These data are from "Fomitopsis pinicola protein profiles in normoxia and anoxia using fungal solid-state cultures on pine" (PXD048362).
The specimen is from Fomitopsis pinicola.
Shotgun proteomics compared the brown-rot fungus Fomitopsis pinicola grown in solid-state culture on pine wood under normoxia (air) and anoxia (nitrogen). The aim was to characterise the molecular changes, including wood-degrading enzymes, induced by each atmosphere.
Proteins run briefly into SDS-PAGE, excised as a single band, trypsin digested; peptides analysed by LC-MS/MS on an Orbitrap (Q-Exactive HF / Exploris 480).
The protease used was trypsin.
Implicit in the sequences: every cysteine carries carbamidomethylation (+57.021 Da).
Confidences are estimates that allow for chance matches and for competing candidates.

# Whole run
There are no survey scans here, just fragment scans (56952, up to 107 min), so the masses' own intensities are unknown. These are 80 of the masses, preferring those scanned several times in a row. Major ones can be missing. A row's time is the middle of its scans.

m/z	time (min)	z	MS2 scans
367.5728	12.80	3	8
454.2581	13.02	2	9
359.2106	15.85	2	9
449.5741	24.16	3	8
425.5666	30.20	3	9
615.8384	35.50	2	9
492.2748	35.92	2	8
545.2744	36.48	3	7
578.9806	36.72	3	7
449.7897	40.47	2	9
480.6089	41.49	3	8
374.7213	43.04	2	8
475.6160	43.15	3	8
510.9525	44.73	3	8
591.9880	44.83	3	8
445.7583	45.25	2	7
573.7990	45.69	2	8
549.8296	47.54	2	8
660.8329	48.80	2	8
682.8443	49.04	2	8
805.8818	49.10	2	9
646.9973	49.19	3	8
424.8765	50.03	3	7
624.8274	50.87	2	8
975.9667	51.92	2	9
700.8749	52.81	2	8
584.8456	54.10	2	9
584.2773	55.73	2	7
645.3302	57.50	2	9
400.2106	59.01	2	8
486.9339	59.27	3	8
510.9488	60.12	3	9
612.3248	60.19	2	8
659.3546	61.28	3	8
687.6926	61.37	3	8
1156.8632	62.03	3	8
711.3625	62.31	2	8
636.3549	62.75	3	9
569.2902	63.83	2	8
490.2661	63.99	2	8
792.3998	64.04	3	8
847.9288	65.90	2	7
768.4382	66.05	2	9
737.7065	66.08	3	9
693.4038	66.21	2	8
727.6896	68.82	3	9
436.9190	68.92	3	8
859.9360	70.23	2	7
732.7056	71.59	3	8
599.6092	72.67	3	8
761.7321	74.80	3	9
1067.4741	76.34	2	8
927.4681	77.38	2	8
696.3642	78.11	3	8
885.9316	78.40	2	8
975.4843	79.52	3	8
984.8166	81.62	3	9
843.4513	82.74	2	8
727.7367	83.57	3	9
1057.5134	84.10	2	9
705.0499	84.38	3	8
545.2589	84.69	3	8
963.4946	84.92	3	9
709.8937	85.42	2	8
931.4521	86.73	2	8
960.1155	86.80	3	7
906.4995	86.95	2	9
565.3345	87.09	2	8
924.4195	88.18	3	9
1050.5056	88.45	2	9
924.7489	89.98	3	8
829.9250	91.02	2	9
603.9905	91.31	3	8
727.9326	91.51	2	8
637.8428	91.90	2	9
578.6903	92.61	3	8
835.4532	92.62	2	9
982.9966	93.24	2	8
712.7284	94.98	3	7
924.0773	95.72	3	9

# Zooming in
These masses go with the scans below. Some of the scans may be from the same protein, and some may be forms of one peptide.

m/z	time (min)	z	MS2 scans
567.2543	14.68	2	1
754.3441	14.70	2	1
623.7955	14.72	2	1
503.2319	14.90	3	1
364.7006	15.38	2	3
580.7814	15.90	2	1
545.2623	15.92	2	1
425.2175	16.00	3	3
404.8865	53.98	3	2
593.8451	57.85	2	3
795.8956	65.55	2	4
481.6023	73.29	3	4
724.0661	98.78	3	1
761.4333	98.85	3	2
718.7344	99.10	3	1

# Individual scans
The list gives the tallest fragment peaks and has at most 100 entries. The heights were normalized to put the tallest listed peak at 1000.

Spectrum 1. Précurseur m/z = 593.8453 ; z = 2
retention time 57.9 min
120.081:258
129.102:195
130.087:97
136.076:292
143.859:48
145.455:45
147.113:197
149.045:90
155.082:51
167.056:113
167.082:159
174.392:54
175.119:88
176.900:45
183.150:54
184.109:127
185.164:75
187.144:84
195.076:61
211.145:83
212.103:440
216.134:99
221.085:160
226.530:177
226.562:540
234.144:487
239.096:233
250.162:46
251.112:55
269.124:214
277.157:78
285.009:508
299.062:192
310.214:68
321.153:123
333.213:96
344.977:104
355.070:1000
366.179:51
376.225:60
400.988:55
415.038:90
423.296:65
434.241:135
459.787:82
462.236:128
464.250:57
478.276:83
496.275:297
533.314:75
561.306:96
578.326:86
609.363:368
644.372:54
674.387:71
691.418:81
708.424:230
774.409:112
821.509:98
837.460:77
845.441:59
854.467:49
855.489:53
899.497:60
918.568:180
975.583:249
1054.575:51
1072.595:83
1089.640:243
Sequence: PNGPLVLYVSK
Assignment confidence: 0.99
What each peak is:
129.102: y1-H2O
130.087: y1-NH3
136.076: imm Y
147.113: y1
155.082: GP internal
183.150: PL-CO internal
184.109: a2
195.076: b2-NH3
211.145: PL internal
212.103: b2
216.134: y2-H2O
234.144: y2
251.112: b3-H2O
269.124: b3
277.157: LY internal
310.214: PLV internal
333.213: y3
366.179: b4
376.225: VLY internal
423.296: PLVL internal
459.787: y8^2
462.236: b5-NH3
496.275: y4
561.306: b6-NH3
578.326: b6
609.363: y5
674.387: b7-NH3
691.418: b7
708.424: y6
821.509: y7
837.460: b8-NH3
854.467: b8
918.568: y8
975.583: y9
1072.595: y10-NH3
1089.640: y10

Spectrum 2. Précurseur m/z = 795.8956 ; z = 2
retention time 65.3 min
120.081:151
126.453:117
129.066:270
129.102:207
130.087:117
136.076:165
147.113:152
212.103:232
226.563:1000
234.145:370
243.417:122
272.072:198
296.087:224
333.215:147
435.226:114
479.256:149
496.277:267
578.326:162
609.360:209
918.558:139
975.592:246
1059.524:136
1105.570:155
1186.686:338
Relative to scan 1, this peptide measures about 404.10 Da heavier. Recurring here: that scan's y1, y2, y3, y4, y5, y8 and y9.
Sequence: ECDPNGPLVLYVSK
Assignment confidence: 0.99
What each peak is:
129.102: y1-H2O
130.087: y1-NH3
136.076: imm Y
147.113: y1
212.103: PN internal
234.145: y2
272.072: b2-H2O
333.215: y3
479.256: y4-NH3
496.277: y4
609.360: y5
918.558: y8
975.592: y9
1186.686: y11

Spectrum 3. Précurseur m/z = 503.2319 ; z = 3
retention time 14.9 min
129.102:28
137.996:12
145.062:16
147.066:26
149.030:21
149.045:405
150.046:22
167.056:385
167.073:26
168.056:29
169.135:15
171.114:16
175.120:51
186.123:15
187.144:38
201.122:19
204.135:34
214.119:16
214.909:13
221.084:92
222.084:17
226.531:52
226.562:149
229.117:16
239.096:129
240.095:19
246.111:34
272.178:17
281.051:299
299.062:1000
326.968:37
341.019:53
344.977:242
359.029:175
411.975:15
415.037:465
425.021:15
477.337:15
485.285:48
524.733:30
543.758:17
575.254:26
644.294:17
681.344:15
Sequence: SGTLTSSETAHNM(ox)R
Assignment confidence: 0.90
What each peak is:
145.062: b2
175.120: y1
246.111: b3
524.733: y9^2
575.254: y10^2
644.294: y5
681.344: y6-CH4SO

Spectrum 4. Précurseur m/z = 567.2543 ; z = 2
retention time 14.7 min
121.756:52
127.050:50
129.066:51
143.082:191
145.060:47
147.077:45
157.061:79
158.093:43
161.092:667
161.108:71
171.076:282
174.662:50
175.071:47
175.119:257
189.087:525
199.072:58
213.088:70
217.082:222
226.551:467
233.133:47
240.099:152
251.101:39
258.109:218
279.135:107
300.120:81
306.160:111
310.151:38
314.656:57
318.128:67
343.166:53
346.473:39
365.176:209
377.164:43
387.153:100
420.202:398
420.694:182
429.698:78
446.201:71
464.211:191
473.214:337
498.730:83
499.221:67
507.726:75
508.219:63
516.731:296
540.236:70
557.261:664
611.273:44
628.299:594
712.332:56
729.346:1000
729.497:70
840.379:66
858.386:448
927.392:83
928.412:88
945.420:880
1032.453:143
Sequence: TSSETAHNMR
Assignment confidence: 0.99
What each peak is:
147.077: SS-CO internal
157.061: SS-H2O internal
158.093: y1-NH3
161.092: a2
171.076: b2-H2O
175.071: SS internal
175.119: y1
189.087: b2
199.072: SE-H2O internal
217.082: SE internal
258.109: b3-H2O
300.120: SET-H2O internal
306.160: y2
310.151: TAH internal
314.656: y5^2
318.128: SET internal
365.176: y6^2
387.153: b4-H2O
420.202: y3
420.694: y7-H2O^2
429.698: y7^2
464.211: y8-H2O^2
473.214: y8^2
507.726: y9-H2O^2
508.219: y9-NH3^2
516.731: y9^2
540.236: y4-NH3
557.261: y4
611.273: y5-NH3
628.299: y5
729.346: y6
840.379: y7-H2O
858.386: y7
945.420: y8
1032.453: y9

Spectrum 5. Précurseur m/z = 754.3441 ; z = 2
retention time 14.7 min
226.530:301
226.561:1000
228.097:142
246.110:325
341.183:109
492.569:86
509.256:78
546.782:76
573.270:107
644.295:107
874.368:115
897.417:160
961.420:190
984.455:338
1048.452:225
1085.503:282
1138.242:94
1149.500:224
Sequence: SGTLTSSETAHNM(ox)R
Assignment confidence: 0.90
What each peak is:
228.097: b3-H2O
246.110: b3
341.183: b4-H2O
644.295: y5
897.417: y8-CH4SO
961.420: y8
984.455: y9-CH4SO
1048.452: y9
1085.503: y10-CH4SO
1149.500: y10

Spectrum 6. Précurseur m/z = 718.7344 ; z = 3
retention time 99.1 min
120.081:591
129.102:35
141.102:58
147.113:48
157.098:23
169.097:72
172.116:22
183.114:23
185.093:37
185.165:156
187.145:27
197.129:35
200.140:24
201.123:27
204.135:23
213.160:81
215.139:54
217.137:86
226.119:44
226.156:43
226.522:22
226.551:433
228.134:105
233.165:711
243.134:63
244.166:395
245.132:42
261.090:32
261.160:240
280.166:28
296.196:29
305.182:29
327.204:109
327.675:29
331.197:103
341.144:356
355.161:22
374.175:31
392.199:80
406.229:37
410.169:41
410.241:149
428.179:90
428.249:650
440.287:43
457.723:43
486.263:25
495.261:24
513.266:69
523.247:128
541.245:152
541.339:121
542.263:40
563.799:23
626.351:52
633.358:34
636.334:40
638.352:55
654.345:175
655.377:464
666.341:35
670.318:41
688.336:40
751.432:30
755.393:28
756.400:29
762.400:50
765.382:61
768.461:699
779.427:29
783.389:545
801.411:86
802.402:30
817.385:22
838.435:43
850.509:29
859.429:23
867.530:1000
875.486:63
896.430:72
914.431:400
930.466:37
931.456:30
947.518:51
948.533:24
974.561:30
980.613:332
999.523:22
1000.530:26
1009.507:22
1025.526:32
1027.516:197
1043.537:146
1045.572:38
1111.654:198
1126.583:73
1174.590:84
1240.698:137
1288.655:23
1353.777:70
Sequence: FLPAGDSLLEMIVINLPSPK
Assignment confidence: 0.99
What each peak is:
120.081: imm F
129.102: y1-H2O
141.102: PA-CO internal
147.113: y1
157.098: y3-H2O^2
169.097: PA internal
183.114: SL-H2O internal
185.093: PS internal
185.165: IV-CO internal
200.140: IN-CO internal
201.123: SL internal
213.160: IV internal
215.139: LE-CO internal
217.137: MI-CO internal
226.119: PAG internal
226.156: y2-H2O
228.134: IN internal
233.165: a2
243.134: LE internal
244.166: y2
245.132: MI internal
261.090: EM internal
261.160: b2
327.204: VIN internal
331.197: y3
341.144: PAGD internal
374.175: LEM internal
410.241: y4-H2O
428.179: PAGDS internal
428.249: y4
440.287: IVIN internal
541.339: y5
638.352: y6-NH3
655.377: y6
670.318: b7-H2O
688.336: b7
751.432: y7-NH3
768.461: y7
801.411: b8
850.509: y8-NH3
867.530: y8
947.518: y18^2
980.613: y9
1025.526: b10-H2O
1043.537: b10
1111.654: y10
1174.590: b11
1240.698: y11
1353.777: y12

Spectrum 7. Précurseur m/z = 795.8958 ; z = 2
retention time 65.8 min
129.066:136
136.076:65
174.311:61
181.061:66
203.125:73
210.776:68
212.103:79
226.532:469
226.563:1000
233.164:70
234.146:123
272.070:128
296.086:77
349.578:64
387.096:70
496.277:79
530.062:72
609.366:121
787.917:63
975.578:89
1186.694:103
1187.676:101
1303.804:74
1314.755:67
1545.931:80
Same precursor as scan 2. Recurring here: that scan's y2, y4, y5, y9 and y11.
Sequence: ECDPNGPLVLYVSK
Assignment confidence: 0.90
What each peak is:
136.076: imm Y
234.146: y2
272.070: b2-H2O
387.096: b3-H2O
496.277: y4
609.366: y5
975.578: y9
1186.694: y11

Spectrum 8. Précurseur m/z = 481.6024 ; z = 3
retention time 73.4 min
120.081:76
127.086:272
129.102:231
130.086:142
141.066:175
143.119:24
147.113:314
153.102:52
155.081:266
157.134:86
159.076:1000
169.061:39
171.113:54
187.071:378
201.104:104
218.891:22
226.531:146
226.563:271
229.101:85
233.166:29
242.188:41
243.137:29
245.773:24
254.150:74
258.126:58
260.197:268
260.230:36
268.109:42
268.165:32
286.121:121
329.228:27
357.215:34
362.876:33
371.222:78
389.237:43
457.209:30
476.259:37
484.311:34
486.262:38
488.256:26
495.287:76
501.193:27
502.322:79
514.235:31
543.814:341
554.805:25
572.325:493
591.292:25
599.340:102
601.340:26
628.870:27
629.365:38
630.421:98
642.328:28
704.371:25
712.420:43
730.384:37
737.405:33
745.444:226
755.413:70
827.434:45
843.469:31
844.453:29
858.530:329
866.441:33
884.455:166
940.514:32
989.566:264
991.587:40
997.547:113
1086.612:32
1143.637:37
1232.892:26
Sequence: DAIGPMLDKLEIK
Assignment confidence: 0.99
What each peak is:
127.086: GP-CO internal
129.102: y1-H2O
130.086: y1-NH3
143.119: IG-CO internal
147.113: y1
155.081: GP internal
159.076: a2
169.061: b2-H2O
171.113: IG internal
187.071: b2
201.104: PM-CO internal
229.101: PM internal
242.188: y2-H2O
260.197: y2
268.165: IGP internal
286.121: GPM internal
357.215: LDK internal
389.237: y3
457.209: PMLD internal
484.311: y4-H2O
488.256: MLDK internal
495.287: y8^2
502.322: y4
543.814: y9^2
572.325: y10^2
628.870: y11^2
630.421: y5
745.444: y6
858.530: y7
989.566: y8
1086.612: y9
1143.637: y10

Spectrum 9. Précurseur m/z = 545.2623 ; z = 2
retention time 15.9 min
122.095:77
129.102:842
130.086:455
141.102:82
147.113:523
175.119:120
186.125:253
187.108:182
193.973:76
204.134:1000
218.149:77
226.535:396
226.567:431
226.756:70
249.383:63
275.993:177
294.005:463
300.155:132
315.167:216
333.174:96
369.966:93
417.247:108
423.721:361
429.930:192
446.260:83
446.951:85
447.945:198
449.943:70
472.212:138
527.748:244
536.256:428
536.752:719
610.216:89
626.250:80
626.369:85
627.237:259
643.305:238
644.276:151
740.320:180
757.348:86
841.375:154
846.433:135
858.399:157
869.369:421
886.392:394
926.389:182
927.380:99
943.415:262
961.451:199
Sequence: QDERDLEGK
Assignment confidence: 0.99
What each peak is:
129.102: y1-H2O
130.086: y1-NH3
147.113: y1
186.125: y2-H2O
187.108: y2-NH3
204.134: y2
300.155: LEG internal
315.167: y3-H2O
333.174: y3
423.721: y7^2
446.260: y4
472.212: b8^2
536.256: parent-H2O^2
536.752: parent-NH3^2
626.250: b5-H2O
627.237: b5-NH3
740.320: b6-NH3
757.348: b6
846.433: y7
858.399: a7
869.369: b7-NH3
886.392: b7
926.389: b8-NH3
943.415: b8
961.451: y8

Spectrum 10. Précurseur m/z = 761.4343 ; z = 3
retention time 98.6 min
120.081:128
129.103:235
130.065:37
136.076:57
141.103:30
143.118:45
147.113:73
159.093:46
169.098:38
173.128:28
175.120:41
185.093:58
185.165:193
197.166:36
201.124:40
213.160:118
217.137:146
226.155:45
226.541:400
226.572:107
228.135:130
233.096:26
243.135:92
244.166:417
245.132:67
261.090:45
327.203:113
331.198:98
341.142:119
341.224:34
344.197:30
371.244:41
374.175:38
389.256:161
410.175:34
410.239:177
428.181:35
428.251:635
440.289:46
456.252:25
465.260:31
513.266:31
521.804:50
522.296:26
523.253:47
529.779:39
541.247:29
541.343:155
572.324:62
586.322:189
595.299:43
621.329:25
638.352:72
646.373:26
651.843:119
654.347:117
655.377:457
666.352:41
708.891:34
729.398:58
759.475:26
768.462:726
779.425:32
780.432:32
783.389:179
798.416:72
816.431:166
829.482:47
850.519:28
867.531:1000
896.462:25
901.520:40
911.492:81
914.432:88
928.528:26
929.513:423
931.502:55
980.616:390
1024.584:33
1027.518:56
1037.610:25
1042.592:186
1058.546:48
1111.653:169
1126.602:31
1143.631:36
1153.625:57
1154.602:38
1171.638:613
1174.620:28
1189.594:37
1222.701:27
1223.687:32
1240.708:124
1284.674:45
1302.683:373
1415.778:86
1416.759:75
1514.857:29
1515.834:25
Compared with scan 6, the neutral mass is about 128.10 Da heavier. Shared peaks include that scan's y4, y5, y6, y7, y8, y9, y10 and y11. Shifted by that mass: scan 6's b2 to 389.256 (b3 here), b7 to 816.431 (b8 here), b8 to 929.513 (b9 here), b10 to 1171.638 (b11 here), b11 to 1302.683 (b12 here).
Sequence: KFLPAGDSLLEMIVINLPSPK
Assignment confidence: 0.99
What each peak is:
120.081: imm F
129.103: y1-H2O
141.103: PA-CO internal
147.113: y1
169.098: PA internal
173.128: SL-CO internal
185.093: PS internal
185.165: IV-CO internal
201.124: SL internal
213.160: IV internal
217.137: MI-CO internal
226.155: y2-H2O
228.135: IN internal
233.096: EM-CO internal
243.135: LE internal
244.166: y2
245.132: MI internal
261.090: EM internal
327.203: VIN internal
331.198: y3
371.244: b3-H2O
374.175: LEM internal
389.256: b3
410.239: y4-H2O
428.181: PAGDS internal
428.251: y4
440.289: IVIN internal
456.252: b9-H2O^2
465.260: b9^2
521.804: b10^2
541.343: y5
586.322: b11^2
638.352: y6-NH3
651.843: b12^2
655.377: y6
729.398: b7
768.462: y7
798.416: b8-H2O
816.431: b8
867.531: y8
901.520: a9
911.492: b9-H2O
929.513: b9
980.616: y9
1024.584: b10-H2O
1042.592: b10
1111.653: y10
1153.625: b11-H2O
1154.602: b11-NH3
1171.638: b11
1222.701: y11-H2O
1223.687: y11-NH3
1240.708: y11
1284.674: b12-H2O
1302.683: b12
1415.778: b13

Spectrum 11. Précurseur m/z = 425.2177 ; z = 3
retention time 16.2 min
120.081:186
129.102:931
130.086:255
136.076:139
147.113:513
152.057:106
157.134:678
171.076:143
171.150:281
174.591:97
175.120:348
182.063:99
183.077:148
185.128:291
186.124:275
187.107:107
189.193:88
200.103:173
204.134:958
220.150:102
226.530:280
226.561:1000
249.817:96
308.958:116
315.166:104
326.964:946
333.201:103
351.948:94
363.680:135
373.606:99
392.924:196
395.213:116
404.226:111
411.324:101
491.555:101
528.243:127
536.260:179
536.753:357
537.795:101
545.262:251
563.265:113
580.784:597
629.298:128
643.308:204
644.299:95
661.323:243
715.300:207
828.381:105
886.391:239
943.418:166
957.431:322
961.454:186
Compared with scan 9, the neutral mass is about 184.12 Da heavier. Shared peaks include scan 9's y1, y2 and y8.
Sequence: LAQDERDLEGK
Assignment confidence: 0.99
What each peak is:
129.102: y1-H2O
130.086: y1-NH3
147.113: y1
157.134: a2
185.128: b2
186.124: y2-H2O
187.107: y2-NH3
204.134: y2
315.166: y3-H2O
536.260: y9-H2O^2
536.753: y9-NH3^2
545.262: y9^2
580.784: y10^2
828.381: b7
961.454: y8

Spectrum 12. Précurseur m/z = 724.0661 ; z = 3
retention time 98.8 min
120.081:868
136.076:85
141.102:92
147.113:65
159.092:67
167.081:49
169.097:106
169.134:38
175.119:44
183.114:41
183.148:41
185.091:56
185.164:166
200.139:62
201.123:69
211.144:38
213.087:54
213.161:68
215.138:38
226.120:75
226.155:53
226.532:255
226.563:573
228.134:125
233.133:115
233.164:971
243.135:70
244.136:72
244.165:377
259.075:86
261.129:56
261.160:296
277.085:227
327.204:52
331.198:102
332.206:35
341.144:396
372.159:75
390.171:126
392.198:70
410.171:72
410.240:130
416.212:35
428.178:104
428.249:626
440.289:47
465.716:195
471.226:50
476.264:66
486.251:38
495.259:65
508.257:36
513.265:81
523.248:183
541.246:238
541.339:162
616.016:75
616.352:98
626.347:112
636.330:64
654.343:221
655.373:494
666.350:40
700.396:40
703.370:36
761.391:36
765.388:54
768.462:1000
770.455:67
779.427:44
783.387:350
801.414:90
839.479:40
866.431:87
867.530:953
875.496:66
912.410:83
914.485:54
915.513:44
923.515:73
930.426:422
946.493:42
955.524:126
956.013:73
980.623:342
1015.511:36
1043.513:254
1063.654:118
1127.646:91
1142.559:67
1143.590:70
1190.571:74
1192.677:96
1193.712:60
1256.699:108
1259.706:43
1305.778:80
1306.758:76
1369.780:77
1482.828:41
Against scan 6, this peptide measures about 16.00 Da heavier. Recurring here: that scan's y2, y3, y4, y5, y6, y7, y8 and y9. Moved by the same mass, divided by the ion's charge: scan 6's b11 to 1190.571, y10 to 1127.646, y11 to 1256.699, y12 to 1369.780, y18^2 to 955.524.
Sequence: FLPAGDSLLEM(ox)IVINLPSPK
Assignment confidence: 0.99
What each peak is:
120.081: imm F
141.102: PA-CO internal
147.113: y1
167.081: PS-H2O internal
169.097: PA internal
183.114: SL-H2O internal
183.148: LP-CO internal
185.091: PS internal
185.164: IV-CO internal
200.139: IN-CO internal
201.123: SL internal
211.144: LP internal
213.161: IV internal
215.138: LE-CO internal
226.120: PAG internal
226.155: y2-H2O
228.134: IN internal
233.133: M(ox)I-CO internal
233.164: a2
243.135: LE internal
244.165: y2
259.075: EM(ox)-H2O internal
261.129: M(ox)I internal
261.160: b2
277.085: EM(ox) internal
327.204: VIN internal
331.198: y3
341.144: PAGD internal
372.159: LEM(ox)-H2O internal
390.171: LEM(ox) internal
410.240: y4-H2O
428.178: PAGDS internal
428.249: y4
440.289: IVIN internal
541.339: y5
655.373: y6
768.462: y7
801.414: b8
867.530: y8
914.485: b9
923.515: y18-CH4SO^2
955.524: y18^2
980.623: y9
1063.654: y10-CH4SO
1127.646: y10
1190.571: b11
1256.699: y11
1305.778: y12-CH4SO
1369.780: y12

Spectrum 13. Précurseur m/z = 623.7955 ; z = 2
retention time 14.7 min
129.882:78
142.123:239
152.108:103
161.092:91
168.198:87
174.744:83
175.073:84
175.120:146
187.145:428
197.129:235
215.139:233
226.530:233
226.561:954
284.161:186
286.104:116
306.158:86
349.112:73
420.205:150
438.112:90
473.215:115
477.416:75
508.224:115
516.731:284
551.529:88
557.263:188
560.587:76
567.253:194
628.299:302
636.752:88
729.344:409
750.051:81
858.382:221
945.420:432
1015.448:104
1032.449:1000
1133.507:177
Against scan 4, this peptide measures about 113.08 Da heavier. Shared peaks include that scan's y4, y5, y6, y7, y8, y8^2, y9 and y9^2.
Sequence: LTSSETAHNMR
Assignment confidence: 0.99
What each peak is:
175.073: SS internal
175.120: y1
187.145: a2
197.129: b2-H2O
215.139: b2
284.161: b3-H2O
306.158: y2
420.205: y3
473.215: y8^2
508.224: y9-NH3^2
516.731: y9^2
557.263: y4
567.253: y10^2
628.299: y5
729.344: y6
858.382: y7
945.420: y8
1032.449: y9
1133.507: y10

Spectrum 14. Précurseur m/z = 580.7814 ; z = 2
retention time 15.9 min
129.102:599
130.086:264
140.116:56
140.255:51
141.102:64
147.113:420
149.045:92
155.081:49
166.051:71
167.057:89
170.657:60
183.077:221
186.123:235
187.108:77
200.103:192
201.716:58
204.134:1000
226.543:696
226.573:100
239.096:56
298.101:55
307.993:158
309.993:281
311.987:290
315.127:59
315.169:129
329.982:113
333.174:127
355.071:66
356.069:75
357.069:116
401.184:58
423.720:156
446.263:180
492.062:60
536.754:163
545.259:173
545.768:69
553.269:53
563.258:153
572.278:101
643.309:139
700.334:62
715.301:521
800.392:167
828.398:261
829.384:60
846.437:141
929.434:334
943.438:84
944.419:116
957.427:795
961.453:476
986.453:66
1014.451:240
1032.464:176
Against scan 9, the neutral mass is about 71.04 Da heavier. Shared peaks include scan 9's y1, y2, y3, y4, y7, y7^2 and y8. Shifted by that mass: scan 9's b7 to 957.427 (b8 here), b8 to 1014.451 (b9 here).
Sequence: AQDERDLEGK
Assignment confidence: 0.99
What each peak is:
129.102: y1-H2O
130.086: y1-NH3
147.113: y1
183.077: b2-NH3
186.123: y2-H2O
187.108: y2-NH3
200.103: b2
204.134: y2
298.101: b3-NH3
315.127: b3
315.169: y3-H2O
333.174: y3
423.720: y7^2
446.263: y4
536.754: y9-NH3^2
545.259: y9^2
715.301: b6
846.437: y7
929.434: a8
943.438: y8-H2O
957.427: b8
961.453: y8
986.453: a9
1014.451: b9

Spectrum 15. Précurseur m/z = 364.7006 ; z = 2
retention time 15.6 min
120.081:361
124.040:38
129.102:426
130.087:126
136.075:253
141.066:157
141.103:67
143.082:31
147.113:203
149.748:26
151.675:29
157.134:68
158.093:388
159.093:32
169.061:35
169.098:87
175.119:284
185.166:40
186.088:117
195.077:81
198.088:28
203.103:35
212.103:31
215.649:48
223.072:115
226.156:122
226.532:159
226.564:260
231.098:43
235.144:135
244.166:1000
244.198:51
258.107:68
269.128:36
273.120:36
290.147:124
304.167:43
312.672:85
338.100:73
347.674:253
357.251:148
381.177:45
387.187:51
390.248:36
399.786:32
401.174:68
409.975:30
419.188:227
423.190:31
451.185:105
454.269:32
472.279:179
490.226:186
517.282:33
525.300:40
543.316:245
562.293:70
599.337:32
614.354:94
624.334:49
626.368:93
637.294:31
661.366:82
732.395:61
Sequence: NAADLPK
Assignment confidence: 0.99
What each peak is:
129.102: y1-H2O
130.087: y1-NH3
147.113: y1
158.093: a2
169.061: b2-NH3
186.088: b2
226.156: y2-H2O
244.166: y2
258.107: AAD internal
357.251: y3
454.269: y4-H2O
472.279: y4
525.300: y5-H2O
543.316: y5
614.354: y6

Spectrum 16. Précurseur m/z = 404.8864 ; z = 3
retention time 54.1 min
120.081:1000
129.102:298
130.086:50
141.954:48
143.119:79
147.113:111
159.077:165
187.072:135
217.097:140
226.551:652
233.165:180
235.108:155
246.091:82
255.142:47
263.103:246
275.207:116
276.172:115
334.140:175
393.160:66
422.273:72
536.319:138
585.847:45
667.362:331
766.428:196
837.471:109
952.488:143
Sequence: IFDAVMNFKK
Assignment confidence: 0.99
What each peak is:
120.081: imm F
129.102: y1-H2O
130.086: y1-NH3
147.113: y1
159.077: DA-CO internal
187.072: DA internal
233.165: a2
235.108: FD-CO internal
246.091: MN internal
263.103: FD internal
275.207: y2
276.172: FK internal
334.140: FDA internal
393.160: MNF internal
422.273: y3
536.319: y4
667.362: y5
766.428: y6
837.471: y7
952.488: y8

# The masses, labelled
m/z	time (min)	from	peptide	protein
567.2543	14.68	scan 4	TSSETAHNMR	Elongation factor 2 (S8E972)
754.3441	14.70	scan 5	SGTLTSSETAHNM(ox)R	Elongation factor 2 (S8E972)
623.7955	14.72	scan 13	LTSSETAHNMR	Elongation factor 2 (S8E972)
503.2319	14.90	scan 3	SGTLTSSETAHNM(ox)R	Elongation factor 2 (S8E972)
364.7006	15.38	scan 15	NAADLPK	Elongation factor 2 (S8E972)
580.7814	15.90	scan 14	AQDERDLEGK	Elongation factor 2 (S8E972)
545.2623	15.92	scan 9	QDERDLEGK	Elongation factor 2 (S8E972)
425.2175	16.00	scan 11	LAQDERDLEGK	Elongation factor 2 (S8E972)
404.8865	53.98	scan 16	IFDAVMNFKK	Elongation factor 2 (S8E972)
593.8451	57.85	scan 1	PNGPLVLYVSK	Elongation factor 2 (S8E972)
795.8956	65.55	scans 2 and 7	ECDPNGPLVLYVSK	Elongation factor 2 (S8E972)
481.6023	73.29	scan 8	DAIGPMLDKLEIK	Elongation factor 2 (S8E972)
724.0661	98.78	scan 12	FLPAGDSLLEM(ox)IVINLPSPK	Elongation factor 2 (S8E972)
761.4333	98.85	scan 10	KFLPAGDSLLEMIVINLPSPK	Elongation factor 2 (S8E972)
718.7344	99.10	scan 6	FLPAGDSLLEMIVINLPSPK	Elongation factor 2 (S8E972)

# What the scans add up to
- Scans 1, 2, 3, 4, 5, 6, 7, 8, 9, 10, 11, 12, 13, 14, 15 and 16: 13 peptides of Elongation factor 2 (FOMPIDRAFT_1023239, S8E972, Fomitopsis schrenkii). These scans cover residues 284-317, 326-346, 371-384, 466-479 and 497-503 of its 842 residues.